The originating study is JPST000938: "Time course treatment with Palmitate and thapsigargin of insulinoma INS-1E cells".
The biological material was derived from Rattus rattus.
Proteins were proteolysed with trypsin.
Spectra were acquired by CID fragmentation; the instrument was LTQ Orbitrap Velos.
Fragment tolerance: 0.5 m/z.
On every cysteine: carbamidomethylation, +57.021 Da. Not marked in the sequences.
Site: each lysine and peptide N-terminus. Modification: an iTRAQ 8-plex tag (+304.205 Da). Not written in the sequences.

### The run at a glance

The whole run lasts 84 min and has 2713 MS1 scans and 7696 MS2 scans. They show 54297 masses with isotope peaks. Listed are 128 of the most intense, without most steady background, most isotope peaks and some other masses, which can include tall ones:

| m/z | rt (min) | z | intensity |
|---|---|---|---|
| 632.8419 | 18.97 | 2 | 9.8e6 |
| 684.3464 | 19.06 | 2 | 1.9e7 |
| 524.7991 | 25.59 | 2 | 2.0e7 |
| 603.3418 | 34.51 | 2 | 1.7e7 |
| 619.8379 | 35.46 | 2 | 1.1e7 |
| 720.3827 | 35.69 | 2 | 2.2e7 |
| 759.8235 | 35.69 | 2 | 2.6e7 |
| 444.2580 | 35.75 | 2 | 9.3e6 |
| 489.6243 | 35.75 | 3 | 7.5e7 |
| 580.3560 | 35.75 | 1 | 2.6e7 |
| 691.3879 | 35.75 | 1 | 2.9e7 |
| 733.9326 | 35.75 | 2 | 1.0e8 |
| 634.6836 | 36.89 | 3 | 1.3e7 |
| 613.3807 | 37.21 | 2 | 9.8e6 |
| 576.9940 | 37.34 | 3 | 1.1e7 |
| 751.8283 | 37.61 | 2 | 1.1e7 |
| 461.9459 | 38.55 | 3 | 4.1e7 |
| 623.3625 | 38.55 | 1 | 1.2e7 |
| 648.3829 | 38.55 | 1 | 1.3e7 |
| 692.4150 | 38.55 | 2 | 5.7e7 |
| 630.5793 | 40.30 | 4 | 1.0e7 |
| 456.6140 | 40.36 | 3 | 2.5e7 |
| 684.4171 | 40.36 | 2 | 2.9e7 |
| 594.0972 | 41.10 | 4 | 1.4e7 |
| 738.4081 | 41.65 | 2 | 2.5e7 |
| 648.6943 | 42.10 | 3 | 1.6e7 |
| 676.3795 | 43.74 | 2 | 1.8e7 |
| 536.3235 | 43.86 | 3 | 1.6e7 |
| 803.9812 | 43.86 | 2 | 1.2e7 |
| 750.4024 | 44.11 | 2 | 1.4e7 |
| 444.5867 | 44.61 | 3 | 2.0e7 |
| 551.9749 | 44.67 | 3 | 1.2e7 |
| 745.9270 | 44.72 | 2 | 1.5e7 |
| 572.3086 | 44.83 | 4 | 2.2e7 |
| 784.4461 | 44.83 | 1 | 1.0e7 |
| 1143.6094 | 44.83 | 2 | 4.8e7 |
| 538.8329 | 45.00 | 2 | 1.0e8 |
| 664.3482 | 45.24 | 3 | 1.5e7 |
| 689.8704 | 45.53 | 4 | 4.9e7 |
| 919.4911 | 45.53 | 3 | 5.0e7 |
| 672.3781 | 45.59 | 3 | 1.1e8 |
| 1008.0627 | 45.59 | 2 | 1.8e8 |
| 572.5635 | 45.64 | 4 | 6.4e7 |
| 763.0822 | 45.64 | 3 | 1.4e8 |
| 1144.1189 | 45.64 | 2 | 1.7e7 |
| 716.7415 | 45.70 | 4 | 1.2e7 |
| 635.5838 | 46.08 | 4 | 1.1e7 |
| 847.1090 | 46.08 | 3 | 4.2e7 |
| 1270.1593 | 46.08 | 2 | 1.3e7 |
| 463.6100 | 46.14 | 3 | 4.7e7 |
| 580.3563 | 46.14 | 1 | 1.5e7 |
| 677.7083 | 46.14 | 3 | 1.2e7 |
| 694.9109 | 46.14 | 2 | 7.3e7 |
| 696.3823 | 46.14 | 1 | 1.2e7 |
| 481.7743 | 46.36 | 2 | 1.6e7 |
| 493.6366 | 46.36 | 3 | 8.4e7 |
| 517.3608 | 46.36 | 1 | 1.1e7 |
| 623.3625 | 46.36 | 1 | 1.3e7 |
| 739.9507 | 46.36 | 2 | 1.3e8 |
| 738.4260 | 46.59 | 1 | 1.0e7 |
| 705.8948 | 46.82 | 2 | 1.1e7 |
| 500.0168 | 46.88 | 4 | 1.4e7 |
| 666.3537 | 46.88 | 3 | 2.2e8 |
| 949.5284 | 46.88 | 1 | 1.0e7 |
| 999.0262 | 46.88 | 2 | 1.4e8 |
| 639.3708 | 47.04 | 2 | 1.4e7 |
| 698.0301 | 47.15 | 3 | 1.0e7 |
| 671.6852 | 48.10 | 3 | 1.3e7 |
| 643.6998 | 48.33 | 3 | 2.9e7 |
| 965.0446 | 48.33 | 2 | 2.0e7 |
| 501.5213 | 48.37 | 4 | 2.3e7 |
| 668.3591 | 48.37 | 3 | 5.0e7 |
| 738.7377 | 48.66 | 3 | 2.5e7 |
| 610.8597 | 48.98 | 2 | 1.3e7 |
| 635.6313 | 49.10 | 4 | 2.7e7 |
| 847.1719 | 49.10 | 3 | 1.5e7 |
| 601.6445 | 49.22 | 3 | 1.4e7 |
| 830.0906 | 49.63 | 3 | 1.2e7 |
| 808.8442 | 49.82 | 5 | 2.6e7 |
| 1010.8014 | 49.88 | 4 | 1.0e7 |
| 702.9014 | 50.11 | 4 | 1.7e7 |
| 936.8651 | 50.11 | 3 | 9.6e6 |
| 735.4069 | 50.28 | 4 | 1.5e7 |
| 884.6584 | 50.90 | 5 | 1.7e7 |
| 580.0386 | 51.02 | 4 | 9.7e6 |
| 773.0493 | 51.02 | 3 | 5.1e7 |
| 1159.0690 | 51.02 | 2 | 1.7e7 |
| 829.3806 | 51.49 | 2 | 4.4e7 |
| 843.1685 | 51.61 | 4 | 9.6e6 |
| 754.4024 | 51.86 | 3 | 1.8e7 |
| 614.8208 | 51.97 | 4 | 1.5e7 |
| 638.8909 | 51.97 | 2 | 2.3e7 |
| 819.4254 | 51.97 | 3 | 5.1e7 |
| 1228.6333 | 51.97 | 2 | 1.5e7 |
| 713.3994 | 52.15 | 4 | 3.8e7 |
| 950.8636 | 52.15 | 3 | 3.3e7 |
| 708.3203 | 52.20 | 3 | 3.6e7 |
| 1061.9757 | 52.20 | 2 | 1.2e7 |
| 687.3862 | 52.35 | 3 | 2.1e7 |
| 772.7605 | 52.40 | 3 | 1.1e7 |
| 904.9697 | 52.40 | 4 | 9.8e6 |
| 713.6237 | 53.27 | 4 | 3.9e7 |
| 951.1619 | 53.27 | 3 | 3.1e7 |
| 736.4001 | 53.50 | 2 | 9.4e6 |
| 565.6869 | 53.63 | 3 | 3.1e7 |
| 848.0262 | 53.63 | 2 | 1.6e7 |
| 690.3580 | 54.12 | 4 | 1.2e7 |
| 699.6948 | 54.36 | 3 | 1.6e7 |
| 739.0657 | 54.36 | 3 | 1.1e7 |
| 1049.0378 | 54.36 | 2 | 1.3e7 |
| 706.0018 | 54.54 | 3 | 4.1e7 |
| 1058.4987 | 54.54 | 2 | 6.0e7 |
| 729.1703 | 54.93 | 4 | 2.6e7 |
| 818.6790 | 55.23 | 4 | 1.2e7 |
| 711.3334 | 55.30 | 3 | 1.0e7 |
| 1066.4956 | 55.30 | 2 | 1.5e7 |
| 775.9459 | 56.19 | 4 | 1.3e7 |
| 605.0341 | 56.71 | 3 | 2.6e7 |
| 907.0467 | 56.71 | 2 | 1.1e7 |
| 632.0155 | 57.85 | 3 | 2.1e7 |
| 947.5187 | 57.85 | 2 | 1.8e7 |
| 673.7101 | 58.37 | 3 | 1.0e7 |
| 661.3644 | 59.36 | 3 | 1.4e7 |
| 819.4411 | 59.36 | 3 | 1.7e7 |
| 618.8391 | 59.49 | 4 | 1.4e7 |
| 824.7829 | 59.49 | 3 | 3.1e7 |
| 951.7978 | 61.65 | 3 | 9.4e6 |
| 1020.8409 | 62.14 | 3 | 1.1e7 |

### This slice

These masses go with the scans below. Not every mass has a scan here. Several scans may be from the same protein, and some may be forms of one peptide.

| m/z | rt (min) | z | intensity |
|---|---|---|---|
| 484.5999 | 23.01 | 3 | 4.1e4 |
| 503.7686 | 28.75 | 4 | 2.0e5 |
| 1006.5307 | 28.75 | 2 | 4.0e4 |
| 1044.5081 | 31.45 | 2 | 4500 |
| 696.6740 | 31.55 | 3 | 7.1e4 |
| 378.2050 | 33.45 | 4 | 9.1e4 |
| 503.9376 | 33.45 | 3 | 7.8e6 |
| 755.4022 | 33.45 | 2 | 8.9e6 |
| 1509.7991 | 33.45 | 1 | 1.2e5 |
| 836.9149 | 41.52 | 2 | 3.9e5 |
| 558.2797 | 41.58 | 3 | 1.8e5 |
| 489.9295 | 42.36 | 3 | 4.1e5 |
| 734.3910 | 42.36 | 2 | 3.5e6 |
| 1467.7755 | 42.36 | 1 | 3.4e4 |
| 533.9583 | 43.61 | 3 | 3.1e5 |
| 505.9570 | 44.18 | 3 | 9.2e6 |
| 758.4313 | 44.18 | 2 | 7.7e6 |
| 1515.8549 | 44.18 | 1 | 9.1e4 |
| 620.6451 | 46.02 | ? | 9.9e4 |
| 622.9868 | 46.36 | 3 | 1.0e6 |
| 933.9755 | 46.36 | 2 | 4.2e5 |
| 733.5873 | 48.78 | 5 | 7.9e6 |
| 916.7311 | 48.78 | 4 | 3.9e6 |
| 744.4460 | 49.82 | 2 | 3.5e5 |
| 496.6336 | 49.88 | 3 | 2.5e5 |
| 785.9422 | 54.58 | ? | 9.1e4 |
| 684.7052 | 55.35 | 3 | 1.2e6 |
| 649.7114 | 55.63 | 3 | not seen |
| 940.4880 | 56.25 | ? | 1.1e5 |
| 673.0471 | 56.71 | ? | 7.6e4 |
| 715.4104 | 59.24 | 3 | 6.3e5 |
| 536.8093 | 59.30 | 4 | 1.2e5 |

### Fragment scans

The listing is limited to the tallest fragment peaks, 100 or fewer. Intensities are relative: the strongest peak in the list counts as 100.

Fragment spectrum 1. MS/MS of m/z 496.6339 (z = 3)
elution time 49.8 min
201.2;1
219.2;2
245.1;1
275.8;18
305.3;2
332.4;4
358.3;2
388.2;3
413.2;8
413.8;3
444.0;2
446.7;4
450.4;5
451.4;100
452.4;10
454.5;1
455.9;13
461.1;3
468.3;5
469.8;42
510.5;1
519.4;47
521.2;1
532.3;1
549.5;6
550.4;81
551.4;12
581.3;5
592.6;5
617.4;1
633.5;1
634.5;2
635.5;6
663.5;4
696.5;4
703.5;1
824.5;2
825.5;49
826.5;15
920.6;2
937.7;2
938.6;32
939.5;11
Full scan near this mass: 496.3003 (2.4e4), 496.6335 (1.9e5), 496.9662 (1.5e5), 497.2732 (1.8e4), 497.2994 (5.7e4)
Interpreted peaks: 451.4 y1, 550.4 y2, 275.8 y2^2, 663.5 y3, 332.4 y3^2, 468.3 b1, 581.3 b2, 696.5 b3, 825.5 b4, 413.2 b4^2, 938.6 b5, 469.8 b5^2, 519.4 b6^2, 452.4 y1 M+1, 551.4 y2 M+1, 826.5 b4 M+1, 939.5 b5 M+1
Peptide candidates:
1) YLDEIVK, very high
Protein: Nucleoprotein TPR (Tpr, F1MA98, Rattus norvegicus)

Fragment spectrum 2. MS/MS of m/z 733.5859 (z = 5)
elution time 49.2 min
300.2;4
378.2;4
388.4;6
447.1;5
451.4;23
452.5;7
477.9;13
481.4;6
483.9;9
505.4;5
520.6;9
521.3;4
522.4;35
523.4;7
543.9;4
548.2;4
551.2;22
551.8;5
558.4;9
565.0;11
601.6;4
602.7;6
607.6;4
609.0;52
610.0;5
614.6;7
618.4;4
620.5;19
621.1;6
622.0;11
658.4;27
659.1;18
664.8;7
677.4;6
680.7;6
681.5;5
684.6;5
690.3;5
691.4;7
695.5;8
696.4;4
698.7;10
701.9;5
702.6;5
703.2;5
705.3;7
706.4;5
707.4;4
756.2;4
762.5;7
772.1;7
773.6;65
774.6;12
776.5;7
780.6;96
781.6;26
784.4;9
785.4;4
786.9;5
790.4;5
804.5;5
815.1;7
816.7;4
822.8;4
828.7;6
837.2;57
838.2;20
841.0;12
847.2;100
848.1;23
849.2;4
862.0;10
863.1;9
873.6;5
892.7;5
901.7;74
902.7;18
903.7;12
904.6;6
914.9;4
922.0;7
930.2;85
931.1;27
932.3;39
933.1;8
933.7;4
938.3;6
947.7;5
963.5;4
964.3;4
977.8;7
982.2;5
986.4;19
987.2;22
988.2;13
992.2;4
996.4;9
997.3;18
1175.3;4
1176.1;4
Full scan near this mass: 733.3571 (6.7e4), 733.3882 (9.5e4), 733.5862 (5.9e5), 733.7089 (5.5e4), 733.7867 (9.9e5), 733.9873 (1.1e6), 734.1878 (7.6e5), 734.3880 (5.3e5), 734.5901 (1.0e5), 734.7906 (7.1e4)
Interpreted peaks: 451.4 y1, 522.4 y2, 477.9 y3^2, 609.0 y5^2, 658.4 y6^2, 773.6 y8^2, 847.2 y9^2, 932.3 y11^2, 996.4 y12^2, 618.4 b3, 705.3 b4, 776.5 b5, 780.6 b12^2, 837.2 b13^2, 901.7 b14^2, 930.2 b15^2, 986.4 b16^2, 378.2 a1, 452.5 y1 M+1, 523.4 y2 M+1
Peptide candidates:
1) TVLSANADHM(ox)AQIEGLM(ox)DDVDFKAK, very high
Protein: Hypoxia up-regulated protein 1 (Hyou1, Q63617, Rattus norvegicus)

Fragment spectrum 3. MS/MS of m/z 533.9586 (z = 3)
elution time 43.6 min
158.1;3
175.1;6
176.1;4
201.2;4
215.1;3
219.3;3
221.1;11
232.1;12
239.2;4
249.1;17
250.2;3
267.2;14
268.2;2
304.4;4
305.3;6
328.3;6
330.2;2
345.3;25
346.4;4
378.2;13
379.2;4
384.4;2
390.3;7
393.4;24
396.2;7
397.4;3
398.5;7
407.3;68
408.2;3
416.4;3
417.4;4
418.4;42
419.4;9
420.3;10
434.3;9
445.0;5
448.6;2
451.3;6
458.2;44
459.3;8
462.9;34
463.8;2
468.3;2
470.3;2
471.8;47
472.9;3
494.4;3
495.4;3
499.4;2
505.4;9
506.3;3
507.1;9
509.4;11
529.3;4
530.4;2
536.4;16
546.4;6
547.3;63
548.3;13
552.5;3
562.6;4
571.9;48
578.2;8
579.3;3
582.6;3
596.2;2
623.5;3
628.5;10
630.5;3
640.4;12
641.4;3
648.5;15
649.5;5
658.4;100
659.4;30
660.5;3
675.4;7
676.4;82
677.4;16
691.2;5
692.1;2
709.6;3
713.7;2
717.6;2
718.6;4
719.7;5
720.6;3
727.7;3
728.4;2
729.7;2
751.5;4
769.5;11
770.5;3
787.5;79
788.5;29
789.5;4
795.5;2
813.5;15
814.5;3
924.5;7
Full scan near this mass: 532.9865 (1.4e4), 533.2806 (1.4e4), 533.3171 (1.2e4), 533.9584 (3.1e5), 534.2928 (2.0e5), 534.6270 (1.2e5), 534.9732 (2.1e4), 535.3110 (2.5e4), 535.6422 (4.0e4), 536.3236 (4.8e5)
Interpreted peaks: 175.1 y1, 232.1 y2, 345.3 y3, 458.2 y4, 658.4 y6, 787.5 y7, 462.9 y8^2, 418.4 b1, 547.3 b2, 676.4 b3, 813.5 b4, 407.3 b4^2, 471.8 b5^2, 536.4 b6^2, 571.9 b7^2, 628.5 b8^2, 328.3 y3-NH3, 640.4 y6-H2O, 769.5 y7-H2O, 795.5 b4-H2O, 390.3 a1, 648.5 a3, 419.4 b1 M+1, 459.3 y4 M+1, 548.3 b2 M+1, 659.4 y6 M+1, 677.4 b3 M+1, 770.5 y7-H2O M+1, 788.5 y7 M+1, 814.5 b4 M+1
Peptide candidates:
1) LEEHEEALLGR, very high
Protein: Golgin B1 (Golgb1, G3V6A8, Rattus norvegicus)

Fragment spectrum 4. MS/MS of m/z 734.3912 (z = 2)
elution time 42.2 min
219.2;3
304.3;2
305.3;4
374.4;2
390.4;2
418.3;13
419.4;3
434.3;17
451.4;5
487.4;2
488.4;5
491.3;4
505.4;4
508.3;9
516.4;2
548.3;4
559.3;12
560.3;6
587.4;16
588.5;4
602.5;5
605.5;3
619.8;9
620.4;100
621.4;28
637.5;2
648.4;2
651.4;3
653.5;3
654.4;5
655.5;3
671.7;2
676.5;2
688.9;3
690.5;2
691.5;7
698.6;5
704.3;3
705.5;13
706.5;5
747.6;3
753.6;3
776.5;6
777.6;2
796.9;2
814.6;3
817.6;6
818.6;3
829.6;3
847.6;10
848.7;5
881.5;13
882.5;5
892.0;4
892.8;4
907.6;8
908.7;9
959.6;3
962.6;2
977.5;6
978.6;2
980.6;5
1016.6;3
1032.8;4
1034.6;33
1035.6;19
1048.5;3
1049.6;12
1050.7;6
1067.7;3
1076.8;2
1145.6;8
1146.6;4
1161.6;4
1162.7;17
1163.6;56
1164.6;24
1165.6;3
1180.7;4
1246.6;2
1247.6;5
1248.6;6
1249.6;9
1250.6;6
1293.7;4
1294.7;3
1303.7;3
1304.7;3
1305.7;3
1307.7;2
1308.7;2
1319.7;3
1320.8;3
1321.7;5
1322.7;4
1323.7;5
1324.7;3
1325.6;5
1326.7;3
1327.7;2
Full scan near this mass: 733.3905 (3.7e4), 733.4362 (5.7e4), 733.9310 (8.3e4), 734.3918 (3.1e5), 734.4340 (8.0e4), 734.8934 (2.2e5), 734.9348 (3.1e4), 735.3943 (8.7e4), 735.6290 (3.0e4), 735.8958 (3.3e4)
Interpreted peaks: 488.4 y4, 587.4 y5, 817.6 y7, 977.5 y8, 1034.6 y9, 434.3 b1, 491.3 b2, 651.4 b3, 881.5 b5, 980.6 b6, 1067.7 b7, 1180.7 b8, 1293.7 b9, 698.6 y6-H2O, 959.6 y8-H2O, 1016.6 y9-H2O, 1049.6 b7-H2O, 1162.7 b8-H2O, 1163.6 b8-NH3, 588.5 y5 M+1, 818.6 y7 M+1, 882.5 b5 M+1, 978.6 y8 M+1, 1035.6 y9 M+1, 1050.7 b7-H2O M+1, 1164.6 b8-NH3 M+1, 1294.7 b9 M+1
Peptide candidates:
1) EGCTEVSLLR, very high
Protein: Heterogeneous nuclear ribonucleoprotein U-like protein 2 (Hnrnpul2, A6HZV0, Rattus norvegicus)

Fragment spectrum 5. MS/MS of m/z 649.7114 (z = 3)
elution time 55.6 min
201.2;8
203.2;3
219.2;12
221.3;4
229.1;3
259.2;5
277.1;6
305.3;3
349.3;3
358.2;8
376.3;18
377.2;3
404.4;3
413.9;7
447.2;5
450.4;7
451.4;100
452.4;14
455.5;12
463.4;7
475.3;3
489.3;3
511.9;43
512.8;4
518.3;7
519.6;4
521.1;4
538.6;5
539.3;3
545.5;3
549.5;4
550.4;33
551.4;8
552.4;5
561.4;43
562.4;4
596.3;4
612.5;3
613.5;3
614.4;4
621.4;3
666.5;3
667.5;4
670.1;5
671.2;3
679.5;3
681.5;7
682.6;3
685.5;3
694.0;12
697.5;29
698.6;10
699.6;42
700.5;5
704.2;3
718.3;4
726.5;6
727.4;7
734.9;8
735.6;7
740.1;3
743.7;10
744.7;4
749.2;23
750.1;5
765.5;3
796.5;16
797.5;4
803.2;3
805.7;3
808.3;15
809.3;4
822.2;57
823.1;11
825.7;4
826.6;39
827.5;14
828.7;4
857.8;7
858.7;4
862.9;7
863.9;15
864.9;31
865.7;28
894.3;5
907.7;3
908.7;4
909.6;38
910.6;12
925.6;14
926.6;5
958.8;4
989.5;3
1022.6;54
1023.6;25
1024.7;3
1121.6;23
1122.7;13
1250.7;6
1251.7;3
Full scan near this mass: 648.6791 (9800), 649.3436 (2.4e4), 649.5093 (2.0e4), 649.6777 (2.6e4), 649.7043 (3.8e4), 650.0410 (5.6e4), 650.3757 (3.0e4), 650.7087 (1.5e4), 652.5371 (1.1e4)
Interpreted peaks: 451.4 y1, 550.4 y2, 697.5 y3, 826.6 y4, 925.6 y5, 376.3 b1, 518.3 b3, 681.5 b4, 796.5 b5, 909.6 b6, 455.5 b6^2, 1022.6 b7, 511.9 b7^2, 1121.6 b8, 561.4 b8^2, 1250.7 b9, 699.6 b10^2, 749.2 b11^2, 679.5 y3-H2O, 377.2 b1 M+1, 452.4 y1 M+1, 551.4 y2 M+1, 682.6 b4 M+1, 698.6 y3 M+1, 797.5 b5 M+1, 827.5 y4 M+1, 910.6 b6 M+1, 926.6 y5 M+1, 1023.6 b7 M+1, 1122.7 b8 M+1, 1251.7 b9 M+1
Peptide candidates:
1) AAAYDLLVEM(ox)VK, high
Protein: Ubiquitin carboxyl-terminal hydrolase 34 (Usp34, A0A8I5ZVK3, Rattus norvegicus)

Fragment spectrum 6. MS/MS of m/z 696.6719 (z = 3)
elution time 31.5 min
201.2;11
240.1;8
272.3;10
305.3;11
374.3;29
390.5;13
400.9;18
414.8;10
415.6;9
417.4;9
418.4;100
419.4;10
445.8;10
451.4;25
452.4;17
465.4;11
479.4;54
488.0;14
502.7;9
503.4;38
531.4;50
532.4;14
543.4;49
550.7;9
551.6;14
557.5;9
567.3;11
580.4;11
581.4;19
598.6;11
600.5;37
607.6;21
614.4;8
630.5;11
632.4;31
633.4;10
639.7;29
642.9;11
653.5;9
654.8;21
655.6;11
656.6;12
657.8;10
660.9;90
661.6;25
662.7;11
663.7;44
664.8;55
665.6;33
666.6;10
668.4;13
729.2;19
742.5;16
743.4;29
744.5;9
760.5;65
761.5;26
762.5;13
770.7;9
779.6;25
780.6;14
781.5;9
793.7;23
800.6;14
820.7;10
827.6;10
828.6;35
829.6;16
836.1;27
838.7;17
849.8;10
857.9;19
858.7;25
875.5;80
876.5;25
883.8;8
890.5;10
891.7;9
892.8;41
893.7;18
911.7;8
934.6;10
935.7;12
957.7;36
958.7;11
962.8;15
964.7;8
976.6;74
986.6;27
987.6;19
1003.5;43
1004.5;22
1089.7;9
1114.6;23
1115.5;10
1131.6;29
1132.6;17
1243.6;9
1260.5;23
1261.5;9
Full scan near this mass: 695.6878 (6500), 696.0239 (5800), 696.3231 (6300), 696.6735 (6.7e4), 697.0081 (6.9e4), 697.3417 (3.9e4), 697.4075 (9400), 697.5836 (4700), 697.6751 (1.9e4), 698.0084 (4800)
Interpreted peaks: 374.3 y3, 503.4 y4, 632.4 y5, 760.5 y6, 875.5 y7, 1003.5 y8, 1131.6 y9, 779.6 y12^2, 836.1 y13^2, 418.4 b1, 531.4 b2, 828.6 b4, 479.4 b5^2, 543.4 b6^2, 607.6 b7^2, 664.8 b8^2, 729.2 b9^2, 793.7 b10^2, 614.4 y5-H2O, 742.5 y6-H2O, 743.4 y6-NH3, 390.5 a1, 800.6 a4, 957.7 b13^2 or b5, 419.4 b1 M+1, 532.4 b2 M+1, 633.4 y5 M+1, 744.5 y6-NH3 M+1, 761.5 y6 M+1, 829.6 b4 M+1, 876.5 y7 M+1, 1004.5 y8 M+1, 1132.6 y9 M+1
Peptide candidates:
1) ILCHEQQDQEEAQR, very high
Protein: Serine/threonine-protein kinase 16 (Stk16, P57760, Rattus norvegicus)

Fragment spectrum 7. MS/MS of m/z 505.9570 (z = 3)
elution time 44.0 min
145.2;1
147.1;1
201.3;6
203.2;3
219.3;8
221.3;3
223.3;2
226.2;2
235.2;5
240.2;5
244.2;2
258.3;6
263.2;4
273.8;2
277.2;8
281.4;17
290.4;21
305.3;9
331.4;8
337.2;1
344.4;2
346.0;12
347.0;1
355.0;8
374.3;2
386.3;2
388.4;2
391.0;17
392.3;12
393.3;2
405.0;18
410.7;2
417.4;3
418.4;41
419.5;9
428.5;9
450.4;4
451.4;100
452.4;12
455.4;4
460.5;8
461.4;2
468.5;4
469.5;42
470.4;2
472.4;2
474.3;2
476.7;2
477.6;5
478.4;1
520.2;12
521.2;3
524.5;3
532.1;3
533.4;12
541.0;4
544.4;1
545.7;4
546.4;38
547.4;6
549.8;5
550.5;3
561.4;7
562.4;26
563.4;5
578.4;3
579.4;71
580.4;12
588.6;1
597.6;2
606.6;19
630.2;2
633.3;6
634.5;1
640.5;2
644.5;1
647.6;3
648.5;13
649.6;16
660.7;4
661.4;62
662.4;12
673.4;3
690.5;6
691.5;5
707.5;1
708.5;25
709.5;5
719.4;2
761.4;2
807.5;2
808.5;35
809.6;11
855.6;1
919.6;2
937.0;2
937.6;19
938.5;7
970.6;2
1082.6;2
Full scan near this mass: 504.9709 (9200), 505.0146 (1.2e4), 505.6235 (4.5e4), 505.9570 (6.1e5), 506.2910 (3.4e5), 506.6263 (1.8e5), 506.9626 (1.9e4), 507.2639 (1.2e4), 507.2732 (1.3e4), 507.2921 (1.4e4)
Interpreted peaks: 451.4 y1, 226.2 y1^2, 579.4 y2, 290.4 y2^2, 708.5 y3, 855.6 y4, 428.5 y4^2, 970.6 y5, 549.8 y6^2, 418.4 b1, 546.4 b2, 661.4 b3, 331.4 b3^2, 808.5 b4, 405.0 b4^2, 937.6 b5, 469.5 b5^2, 533.4 b6^2, 561.4 y2-H2O, 562.4 y2-NH3, 690.5 y3-H2O, 419.5 b1 M+1, 452.4 y1 M+1, 547.4 b2 M+1, 563.4 y2-NH3 M+1, 580.4 y2 M+1, 662.4 b3 M+1, 709.5 y3 M+1, 809.6 b4 M+1, 938.5 b5 M+1
Peptide candidates:
1) LQDFEQK, very high
Protein: Ezrin (Ezr, P31977, Rattus norvegicus)

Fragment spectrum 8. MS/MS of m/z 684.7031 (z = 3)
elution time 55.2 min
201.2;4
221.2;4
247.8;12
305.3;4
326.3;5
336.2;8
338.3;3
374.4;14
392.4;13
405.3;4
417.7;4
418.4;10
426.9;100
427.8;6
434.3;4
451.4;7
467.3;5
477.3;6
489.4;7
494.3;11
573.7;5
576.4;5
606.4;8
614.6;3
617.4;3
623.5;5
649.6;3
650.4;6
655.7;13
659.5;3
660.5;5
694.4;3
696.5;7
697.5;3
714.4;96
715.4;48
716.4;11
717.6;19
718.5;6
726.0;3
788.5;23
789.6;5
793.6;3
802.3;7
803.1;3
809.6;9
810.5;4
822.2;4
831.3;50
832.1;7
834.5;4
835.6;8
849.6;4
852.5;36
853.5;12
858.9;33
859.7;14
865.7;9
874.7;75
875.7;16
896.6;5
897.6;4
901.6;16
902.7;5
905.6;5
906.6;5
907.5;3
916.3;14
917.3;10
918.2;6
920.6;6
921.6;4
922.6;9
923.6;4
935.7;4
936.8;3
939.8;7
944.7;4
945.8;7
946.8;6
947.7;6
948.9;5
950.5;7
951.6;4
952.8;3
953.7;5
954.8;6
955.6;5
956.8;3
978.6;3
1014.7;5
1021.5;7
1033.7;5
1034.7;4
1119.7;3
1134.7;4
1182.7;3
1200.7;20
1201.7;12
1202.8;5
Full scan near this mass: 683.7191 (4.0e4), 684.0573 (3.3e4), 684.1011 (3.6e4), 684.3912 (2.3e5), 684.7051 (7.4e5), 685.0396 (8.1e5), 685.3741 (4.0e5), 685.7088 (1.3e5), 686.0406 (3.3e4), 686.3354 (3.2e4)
Interpreted peaks: 494.3 y3, 247.8 y3^2, 623.5 y4, 694.4 y5, 852.5 y7, 426.9 y7^2, 576.4 y10^2, 726.0 y13^2, 831.3 y15^2, 392.4 b1, 489.4 b2, 717.6 b4, 788.5 b5, 901.6 b6, 1014.7 b7, 1200.7 b9, 477.3 y3-NH3, 606.4 y4-NH3, 834.5 y7-H2O, 1182.7 b9-H2O, 718.5 b4 M+1, 789.6 b5 M+1, 853.5 y7 M+1, 902.7 b6 M+1, 1201.7 b9 M+1
Peptide candidates:
1) SPLDAIIADGTAEYRR, very high
Protein: Phospholipid-transporting ATPase IC (Atp8b1, D4AA47, Rattus norvegicus)

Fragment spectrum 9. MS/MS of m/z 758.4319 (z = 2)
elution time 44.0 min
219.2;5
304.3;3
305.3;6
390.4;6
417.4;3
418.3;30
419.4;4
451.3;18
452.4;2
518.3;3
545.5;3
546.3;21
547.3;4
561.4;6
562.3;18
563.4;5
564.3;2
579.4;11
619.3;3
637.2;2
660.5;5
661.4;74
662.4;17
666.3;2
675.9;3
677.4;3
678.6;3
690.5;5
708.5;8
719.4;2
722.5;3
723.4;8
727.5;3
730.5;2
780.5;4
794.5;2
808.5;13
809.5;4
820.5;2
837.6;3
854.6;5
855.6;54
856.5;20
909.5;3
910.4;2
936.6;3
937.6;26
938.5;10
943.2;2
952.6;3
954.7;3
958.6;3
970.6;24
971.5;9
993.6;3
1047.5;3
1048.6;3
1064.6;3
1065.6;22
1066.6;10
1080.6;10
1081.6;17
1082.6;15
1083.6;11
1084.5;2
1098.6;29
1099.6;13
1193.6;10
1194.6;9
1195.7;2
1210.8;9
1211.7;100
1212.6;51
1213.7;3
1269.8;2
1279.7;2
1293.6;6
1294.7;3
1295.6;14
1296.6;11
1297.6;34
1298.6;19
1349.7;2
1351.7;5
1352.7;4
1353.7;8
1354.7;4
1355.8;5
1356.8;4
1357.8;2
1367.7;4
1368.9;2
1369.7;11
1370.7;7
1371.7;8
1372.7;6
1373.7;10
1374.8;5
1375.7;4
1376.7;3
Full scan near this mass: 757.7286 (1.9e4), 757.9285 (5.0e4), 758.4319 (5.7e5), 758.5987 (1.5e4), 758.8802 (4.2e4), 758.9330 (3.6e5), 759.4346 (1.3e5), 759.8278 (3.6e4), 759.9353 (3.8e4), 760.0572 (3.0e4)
The same neutral mass as scan 7, in a different charge state and at about the same time. Shared peaks include that scan's b3, b4, b5, y1, y2, y3, y4 and y5.
Interpreted peaks: 451.3 y1, 579.4 y2, 708.5 y3, 855.6 y4, 970.6 y5, 1098.6 y6, 418.3 b1, 546.3 b2, 661.4 b3, 808.5 b4, 937.6 b5, 1065.6 b6, 561.4 y2-H2O, 562.3 y2-NH3, 690.5 y3-H2O, 837.6 y4-H2O, 952.6 y5-H2O, 1080.6 y6-H2O, 1081.6 y6-NH3, 1047.5 b6-H2O, 1048.6 b6-NH3, 390.4 a1, 518.3 a2, 780.5 a4, 909.5 a5, 419.4 b1 M+1, 452.4 y1 M+1, 547.3 b2 M+1, 563.4 y2-NH3 M+1, 662.4 b3 M+1, 809.5 b4 M+1, 856.5 y4 M+1, 938.5 b5 M+1, 971.5 y5 M+1, 1066.6 b6 M+1, 1099.6 y6 M+1
Peptide candidates:
1) LQDFEQK, very high
Protein: Ezrin (Ezr, P31977, Rattus norvegicus)

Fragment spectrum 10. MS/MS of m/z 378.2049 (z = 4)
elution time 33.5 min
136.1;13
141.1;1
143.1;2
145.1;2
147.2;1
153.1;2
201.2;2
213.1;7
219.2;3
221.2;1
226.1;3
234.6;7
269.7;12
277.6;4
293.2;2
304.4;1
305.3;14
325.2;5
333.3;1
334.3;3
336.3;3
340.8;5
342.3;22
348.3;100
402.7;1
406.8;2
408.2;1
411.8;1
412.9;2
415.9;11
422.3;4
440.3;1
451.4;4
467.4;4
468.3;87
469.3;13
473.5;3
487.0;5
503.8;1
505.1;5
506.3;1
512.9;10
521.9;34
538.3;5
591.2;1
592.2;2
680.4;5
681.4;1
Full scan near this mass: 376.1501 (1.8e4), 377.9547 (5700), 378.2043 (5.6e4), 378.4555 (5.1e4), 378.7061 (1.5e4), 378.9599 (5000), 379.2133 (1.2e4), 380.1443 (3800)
Interpreted peaks: 451.4 y1, 538.3 y2, 269.7 y2^2, 334.3 y3^2, 415.9 y4^2, 473.5 y5^2, 521.9 y6^2, 468.3 b1, 680.4 b3, 422.3 b4^2, 487.0 b5^2, 512.9 y6-H2O^2, 136.1 immonium Y, 469.3 b1 M+1, 681.4 b3 M+1
Peptide candidates:
1) YPDYESK, very high
Protein: Hypoxia up-regulated protein 1 (Hyou1, Q63617, Rattus norvegicus)

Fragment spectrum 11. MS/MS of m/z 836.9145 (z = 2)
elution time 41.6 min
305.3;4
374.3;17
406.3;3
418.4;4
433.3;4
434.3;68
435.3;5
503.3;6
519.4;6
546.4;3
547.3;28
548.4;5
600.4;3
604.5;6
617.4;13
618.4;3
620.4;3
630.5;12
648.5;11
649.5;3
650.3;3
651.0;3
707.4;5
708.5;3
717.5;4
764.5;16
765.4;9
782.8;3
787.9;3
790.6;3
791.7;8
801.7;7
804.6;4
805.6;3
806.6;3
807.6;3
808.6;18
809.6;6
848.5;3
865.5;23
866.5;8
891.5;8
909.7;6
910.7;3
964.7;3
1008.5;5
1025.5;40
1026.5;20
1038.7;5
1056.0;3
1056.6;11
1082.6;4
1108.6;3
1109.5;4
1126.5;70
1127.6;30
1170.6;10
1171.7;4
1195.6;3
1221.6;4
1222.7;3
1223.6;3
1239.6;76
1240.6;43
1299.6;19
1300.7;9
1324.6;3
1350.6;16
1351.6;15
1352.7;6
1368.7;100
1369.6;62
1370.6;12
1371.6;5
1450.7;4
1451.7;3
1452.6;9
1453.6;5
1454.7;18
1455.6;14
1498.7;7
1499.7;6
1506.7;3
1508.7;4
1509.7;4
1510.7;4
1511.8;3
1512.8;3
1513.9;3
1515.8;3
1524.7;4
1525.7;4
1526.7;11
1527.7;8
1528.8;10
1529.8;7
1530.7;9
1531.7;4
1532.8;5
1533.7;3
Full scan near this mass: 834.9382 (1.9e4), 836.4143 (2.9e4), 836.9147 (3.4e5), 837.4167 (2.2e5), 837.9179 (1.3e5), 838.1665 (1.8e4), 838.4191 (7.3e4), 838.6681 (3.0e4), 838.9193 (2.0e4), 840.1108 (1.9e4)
Interpreted peaks: 374.3 y3, 503.3 y4, 617.4 y5, 764.5 y6, 865.5 y7, 433.3 y7^2, 1025.5 y8, 1126.5 y9, 1239.6 y10, 434.3 b1, 547.3 b2, 648.5 b3, 808.6 b4, 909.7 b5, 1056.6 b6, 1170.6 b7, 1299.6 b8, 1498.7 b10, 600.4 y5-NH3, 848.5 y7-NH3, 1008.5 y8-NH3, 1108.6 y9-H2O, 1109.5 y9-NH3, 1221.6 y10-H2O, 630.5 b3-H2O, 790.6 b4-H2O, 891.5 b5-H2O, 1038.7 b6-H2O, 406.3 a1, 519.4 a2, 435.3 b1 M+1, 548.4 b2 M+1, 618.4 y5 M+1, 649.5 b3 M+1, 765.4 y6 M+1, 809.6 b4 M+1, 866.5 y7 M+1, 910.7 b5 M+1, 1026.5 y8 M+1, 1127.6 y9 M+1, 1171.7 b7 M+1, 1240.6 y10 M+1, 1300.7 b8 M+1, 1499.7 b10 M+1
Peptide candidates:
1) ELTCTFNEAQR, very high
Protein: G protein-coupled receptor kinase 3 (Grk3, P26819, Rattus norvegicus)

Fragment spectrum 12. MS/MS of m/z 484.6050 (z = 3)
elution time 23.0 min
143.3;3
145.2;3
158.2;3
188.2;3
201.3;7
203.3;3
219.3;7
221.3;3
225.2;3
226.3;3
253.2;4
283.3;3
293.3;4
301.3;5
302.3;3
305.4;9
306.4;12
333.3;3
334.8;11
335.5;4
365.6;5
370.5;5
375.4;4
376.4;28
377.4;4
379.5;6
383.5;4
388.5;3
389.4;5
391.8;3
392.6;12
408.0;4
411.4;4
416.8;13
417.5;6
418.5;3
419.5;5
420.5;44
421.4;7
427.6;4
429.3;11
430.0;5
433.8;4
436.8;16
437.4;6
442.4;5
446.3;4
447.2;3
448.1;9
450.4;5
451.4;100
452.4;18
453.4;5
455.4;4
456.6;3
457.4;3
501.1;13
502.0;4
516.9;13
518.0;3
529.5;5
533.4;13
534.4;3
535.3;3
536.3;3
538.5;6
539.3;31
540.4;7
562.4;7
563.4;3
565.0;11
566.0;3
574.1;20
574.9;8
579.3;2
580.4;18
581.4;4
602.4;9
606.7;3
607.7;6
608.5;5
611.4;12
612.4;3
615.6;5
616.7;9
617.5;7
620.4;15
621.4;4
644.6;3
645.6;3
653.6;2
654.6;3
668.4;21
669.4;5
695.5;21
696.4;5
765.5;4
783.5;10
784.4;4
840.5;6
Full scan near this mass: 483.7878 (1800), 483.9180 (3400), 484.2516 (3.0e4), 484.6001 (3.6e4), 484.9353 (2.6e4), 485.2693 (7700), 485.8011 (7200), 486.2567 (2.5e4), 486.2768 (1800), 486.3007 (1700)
Interpreted peaks: 451.4 y1, 580.4 y2, 695.5 y3, 416.8 y4^2, 516.9 y6^2, 420.5 b1, 533.4 b2, 620.4 b3, 436.8 b5^2, 602.4 b3-H2O, 421.4 b1 M+1, 452.4 y1 M+1, 534.4 b2 M+1, 581.4 y2 M+1, 621.4 b3 M+1, 696.4 y3 M+1
Peptide candidates:
1) N(deam)LSHDEK, high
Protein: Transcription factor A, mitochondrial (Tfam, Q91ZW1, Rattus norvegicus)

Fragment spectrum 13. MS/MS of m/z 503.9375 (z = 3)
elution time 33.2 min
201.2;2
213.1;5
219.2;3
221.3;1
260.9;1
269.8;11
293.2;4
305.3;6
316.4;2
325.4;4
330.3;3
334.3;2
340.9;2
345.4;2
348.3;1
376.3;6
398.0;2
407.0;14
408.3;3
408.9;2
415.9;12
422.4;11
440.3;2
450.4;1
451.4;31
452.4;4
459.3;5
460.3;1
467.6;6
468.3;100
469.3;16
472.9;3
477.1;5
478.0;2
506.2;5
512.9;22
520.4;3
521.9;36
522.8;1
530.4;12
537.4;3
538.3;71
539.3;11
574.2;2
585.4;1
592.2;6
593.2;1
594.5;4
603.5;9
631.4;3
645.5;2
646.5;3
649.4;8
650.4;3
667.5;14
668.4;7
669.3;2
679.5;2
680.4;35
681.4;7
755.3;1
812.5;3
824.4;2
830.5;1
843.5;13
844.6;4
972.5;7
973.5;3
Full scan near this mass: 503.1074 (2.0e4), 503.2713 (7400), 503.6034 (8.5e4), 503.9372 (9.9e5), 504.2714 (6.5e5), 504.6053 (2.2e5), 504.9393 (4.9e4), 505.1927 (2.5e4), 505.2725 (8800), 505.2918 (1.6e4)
The same neutral mass as scan 10, in a different charge state and at about the same time. Recurring here: that scan's b3, b4^2, y1, y2, y2^2, y3^2, y4^2 and y6^2.
Interpreted peaks: 451.4 y1, 538.3 y2, 269.8 y2^2, 667.5 y3, 334.3 y3^2, 830.5 y4, 415.9 y4^2, 521.9 y6^2, 468.3 b1, 680.4 b3, 843.5 b4, 422.4 b4^2, 972.5 b5, 530.4 b6^2, 520.4 y2-H2O, 649.4 y3-H2O, 812.5 y4-H2O, 407.0 y4-H2O^2, 512.9 y6-H2O^2, 537.4 a2, 452.4 y1 M+1, 469.3 b1 M+1, 539.3 y2 M+1, 668.4 y3 M+1, 681.4 b3 M+1, 844.6 b4 M+1, 973.5 b5 M+1
Peptide candidates:
1) YPDYESK, very high
Protein: Hypoxia up-regulated protein 1 (Hyou1, Q63617, Rattus norvegicus)

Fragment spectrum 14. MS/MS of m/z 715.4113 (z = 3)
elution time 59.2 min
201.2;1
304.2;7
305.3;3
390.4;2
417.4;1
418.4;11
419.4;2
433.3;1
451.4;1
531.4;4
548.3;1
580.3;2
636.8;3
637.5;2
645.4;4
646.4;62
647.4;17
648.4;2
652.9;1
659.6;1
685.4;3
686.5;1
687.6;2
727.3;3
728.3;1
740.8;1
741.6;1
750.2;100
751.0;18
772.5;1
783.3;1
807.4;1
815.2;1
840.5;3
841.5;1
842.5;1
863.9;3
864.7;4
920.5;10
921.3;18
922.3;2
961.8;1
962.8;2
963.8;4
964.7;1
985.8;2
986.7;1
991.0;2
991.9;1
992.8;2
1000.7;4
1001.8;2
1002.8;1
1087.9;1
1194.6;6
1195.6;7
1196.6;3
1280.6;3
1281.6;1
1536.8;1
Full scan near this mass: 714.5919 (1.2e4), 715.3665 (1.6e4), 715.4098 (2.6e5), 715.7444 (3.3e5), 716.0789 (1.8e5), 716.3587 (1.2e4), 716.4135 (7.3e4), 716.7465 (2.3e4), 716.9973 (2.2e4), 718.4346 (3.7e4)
Interpreted peaks: 304.2 y2, 580.3 y4, 727.3 y5, 840.5 y6, 636.8 y7^2, 750.2 y9^2, 863.9 y11^2, 418.4 b1, 531.4 b2, 646.4 b3, 921.3 b10^2, 985.8 b11^2, 419.4 b1 M+1, 647.4 b3 M+1, 728.3 y5 M+1, 841.5 y6 M+1
Peptide candidates:
1) ILDPEKLFFEER, very high
Protein: N-acetylglucosamine-6-phosphate deacetylase (Amdhd2, Q5BJY6, Rattus norvegicus)

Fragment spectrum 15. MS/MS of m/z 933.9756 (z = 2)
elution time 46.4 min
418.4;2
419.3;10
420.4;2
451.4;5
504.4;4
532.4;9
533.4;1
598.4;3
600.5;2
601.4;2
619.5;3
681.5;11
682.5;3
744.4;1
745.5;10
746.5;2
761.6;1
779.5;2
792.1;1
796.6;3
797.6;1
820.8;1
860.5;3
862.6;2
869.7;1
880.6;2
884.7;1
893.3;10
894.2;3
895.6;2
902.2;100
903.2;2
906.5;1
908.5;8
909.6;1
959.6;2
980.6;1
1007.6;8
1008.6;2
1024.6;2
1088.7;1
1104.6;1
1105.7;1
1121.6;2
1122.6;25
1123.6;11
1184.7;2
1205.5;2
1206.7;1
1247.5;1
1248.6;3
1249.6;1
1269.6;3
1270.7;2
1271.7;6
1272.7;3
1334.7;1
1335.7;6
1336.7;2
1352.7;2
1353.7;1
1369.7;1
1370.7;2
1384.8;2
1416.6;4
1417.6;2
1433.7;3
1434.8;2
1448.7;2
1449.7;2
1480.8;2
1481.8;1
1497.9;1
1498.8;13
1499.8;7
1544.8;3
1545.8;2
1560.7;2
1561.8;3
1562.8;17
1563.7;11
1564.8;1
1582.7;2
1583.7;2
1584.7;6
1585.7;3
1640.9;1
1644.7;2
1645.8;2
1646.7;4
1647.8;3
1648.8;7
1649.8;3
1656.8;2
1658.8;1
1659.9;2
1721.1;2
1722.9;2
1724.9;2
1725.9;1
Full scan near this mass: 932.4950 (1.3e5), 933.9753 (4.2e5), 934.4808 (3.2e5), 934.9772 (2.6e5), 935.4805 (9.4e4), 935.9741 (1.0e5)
Interpreted peaks: 451.4 y1, 598.4 y2, 745.5 y3, 860.5 y4, 1248.6 y7, 1335.7 y8, 1448.7 y9, 419.3 b1, 532.4 b2, 619.5 b3, 908.5 b5, 1007.6 b6, 1122.6 b7, 1269.6 b8, 1416.6 b9, 504.4 a2, 420.4 b1 M+1, 533.4 b2 M+1, 746.5 y3 M+1, 909.6 b5 M+1, 1008.6 b6 M+1, 1123.6 b7 M+1, 1249.6 y7 M+1, 1270.7 b8 M+1, 1336.7 y8 M+1, 1417.6 b9 M+1, 1449.7 y9 M+1
Peptide candidates:
1) NISCEVDM(ox)FK, very high
Protein: Polyribonucleotide nucleotidyltransferase 1, mitochondrial (Pnpt1, G3V6G7, Rattus norvegicus)

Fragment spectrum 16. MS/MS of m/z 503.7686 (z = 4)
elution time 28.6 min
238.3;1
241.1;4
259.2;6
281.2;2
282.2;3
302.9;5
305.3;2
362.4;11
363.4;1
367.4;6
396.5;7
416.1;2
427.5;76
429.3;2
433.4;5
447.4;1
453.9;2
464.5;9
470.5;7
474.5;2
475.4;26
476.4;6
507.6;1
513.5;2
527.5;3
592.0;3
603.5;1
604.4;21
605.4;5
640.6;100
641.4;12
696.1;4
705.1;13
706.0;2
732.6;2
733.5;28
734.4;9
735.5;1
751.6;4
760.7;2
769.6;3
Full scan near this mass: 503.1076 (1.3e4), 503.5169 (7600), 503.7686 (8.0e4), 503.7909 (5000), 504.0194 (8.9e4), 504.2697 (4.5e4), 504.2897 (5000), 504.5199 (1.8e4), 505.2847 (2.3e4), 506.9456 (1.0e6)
Interpreted peaks: 396.5 y4^2, 453.9 y5^2, 527.5 y6^2, 592.0 y7^2, 640.6 y8^2, 427.5 y8^3, 705.1 y9^2, 769.6 y10^2, 362.4 b1, 475.4 b2, 604.4 b3, 733.5 b4, 464.5 y9-H2O^3, 363.4 b1 M+1, 476.4 b2 M+1, 605.4 b3 M+1, 734.4 b4 M+1
Peptide candidates:
1) GLEEPEM(ox)DPKSR, very high
Protein: Heterogeneous nuclear ribonucleoprotein U-like protein 2 (Hnrnpul2, A6HZV0, Rattus norvegicus)

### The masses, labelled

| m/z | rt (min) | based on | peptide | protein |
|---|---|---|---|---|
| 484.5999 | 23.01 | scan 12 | N(deam)LSHDEK | Tfam |
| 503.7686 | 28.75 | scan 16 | GLEEPEM(ox)DPKSR | Hnrnpul2 |
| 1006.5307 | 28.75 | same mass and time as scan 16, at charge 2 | GLEEPEM(ox)DPKSR | Hnrnpul2 |
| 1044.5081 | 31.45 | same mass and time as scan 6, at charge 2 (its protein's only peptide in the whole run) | ILCHEQQDQEEAQR | Stk16 (rests on one peptide) |
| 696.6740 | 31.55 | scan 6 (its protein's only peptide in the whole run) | ILCHEQQDQEEAQR | Stk16 (rests on one peptide) |
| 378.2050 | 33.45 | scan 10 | YPDYESK | Hyou1 |
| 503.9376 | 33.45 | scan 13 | YPDYESK | Hyou1 |
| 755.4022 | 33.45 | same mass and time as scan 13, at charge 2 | YPDYESK | Hyou1 |
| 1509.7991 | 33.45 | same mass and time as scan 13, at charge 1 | YPDYESK | Hyou1 |
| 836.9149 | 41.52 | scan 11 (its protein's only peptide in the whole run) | ELTCTFNEAQR | Grk3 (rests on one peptide) |
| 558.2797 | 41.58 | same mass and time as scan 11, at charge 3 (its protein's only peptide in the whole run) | ELTCTFNEAQR | Grk3 (rests on one peptide) |
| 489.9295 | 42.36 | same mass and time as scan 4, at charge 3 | EGCTEVSLLR | Hnrnpul2 |
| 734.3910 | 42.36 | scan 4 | EGCTEVSLLR | Hnrnpul2 |
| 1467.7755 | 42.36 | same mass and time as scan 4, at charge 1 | EGCTEVSLLR | Hnrnpul2 |
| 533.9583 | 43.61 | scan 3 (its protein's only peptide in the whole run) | LEEHEEALLGR | Golgb1 (rests on one peptide) |
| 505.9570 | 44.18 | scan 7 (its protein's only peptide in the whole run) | LQDFEQK | Ezr (rests on one peptide) |
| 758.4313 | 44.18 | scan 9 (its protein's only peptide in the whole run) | LQDFEQK | Ezr (rests on one peptide) |
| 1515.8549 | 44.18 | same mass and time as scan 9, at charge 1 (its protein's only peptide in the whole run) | LQDFEQK | Ezr (rests on one peptide) |
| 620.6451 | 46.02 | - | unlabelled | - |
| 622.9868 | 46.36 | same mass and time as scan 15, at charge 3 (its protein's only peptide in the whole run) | NISCEVDM(ox)FK | Pnpt1 (rests on one peptide) |
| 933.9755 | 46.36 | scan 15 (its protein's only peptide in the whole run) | NISCEVDM(ox)FK | Pnpt1 (rests on one peptide) |
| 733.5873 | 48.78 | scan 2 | TVLSANADHM(ox)AQIEGLM(ox)DDVDFKAK | Hyou1 |
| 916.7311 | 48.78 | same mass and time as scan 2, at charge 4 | TVLSANADHM(ox)AQIEGLM(ox)DDVDFKAK | Hyou1 |
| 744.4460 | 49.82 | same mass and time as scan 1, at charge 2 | YLDEIVK | Tpr |
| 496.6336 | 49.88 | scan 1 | YLDEIVK | Tpr |
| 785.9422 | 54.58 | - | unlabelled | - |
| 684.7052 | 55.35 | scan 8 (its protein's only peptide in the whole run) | SPLDAIIADGTAEYRR | Atp8b1 (rests on one peptide) |
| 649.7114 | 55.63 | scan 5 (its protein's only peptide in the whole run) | AAAYDLLVEM(ox)VK | Usp34 (rests on one peptide) |
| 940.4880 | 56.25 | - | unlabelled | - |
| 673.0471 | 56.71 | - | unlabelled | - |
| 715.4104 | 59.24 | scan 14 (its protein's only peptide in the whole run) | ILDPEKLFFEER | Amdhd2 (rests on one peptide) |
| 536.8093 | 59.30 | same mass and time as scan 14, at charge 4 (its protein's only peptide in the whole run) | ILDPEKLFFEER | Amdhd2 (rests on one peptide) |

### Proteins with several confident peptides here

- Scans 2, 10 and 13: 2 peptides of Hypoxia up-regulated protein 1 (Hyou1, Q63617, Rattus norvegicus). These scans cover residues 318-342 and 531-537 of its 999 residues.
- Scans 4 and 16: 2 peptides of Heterogeneous nuclear ribonucleoprotein U-like protein 2 (Hnrnpul2, A6HZV0, Rattus norvegicus). These scans cover residues 317-326 and 508-519 of its 758 residues.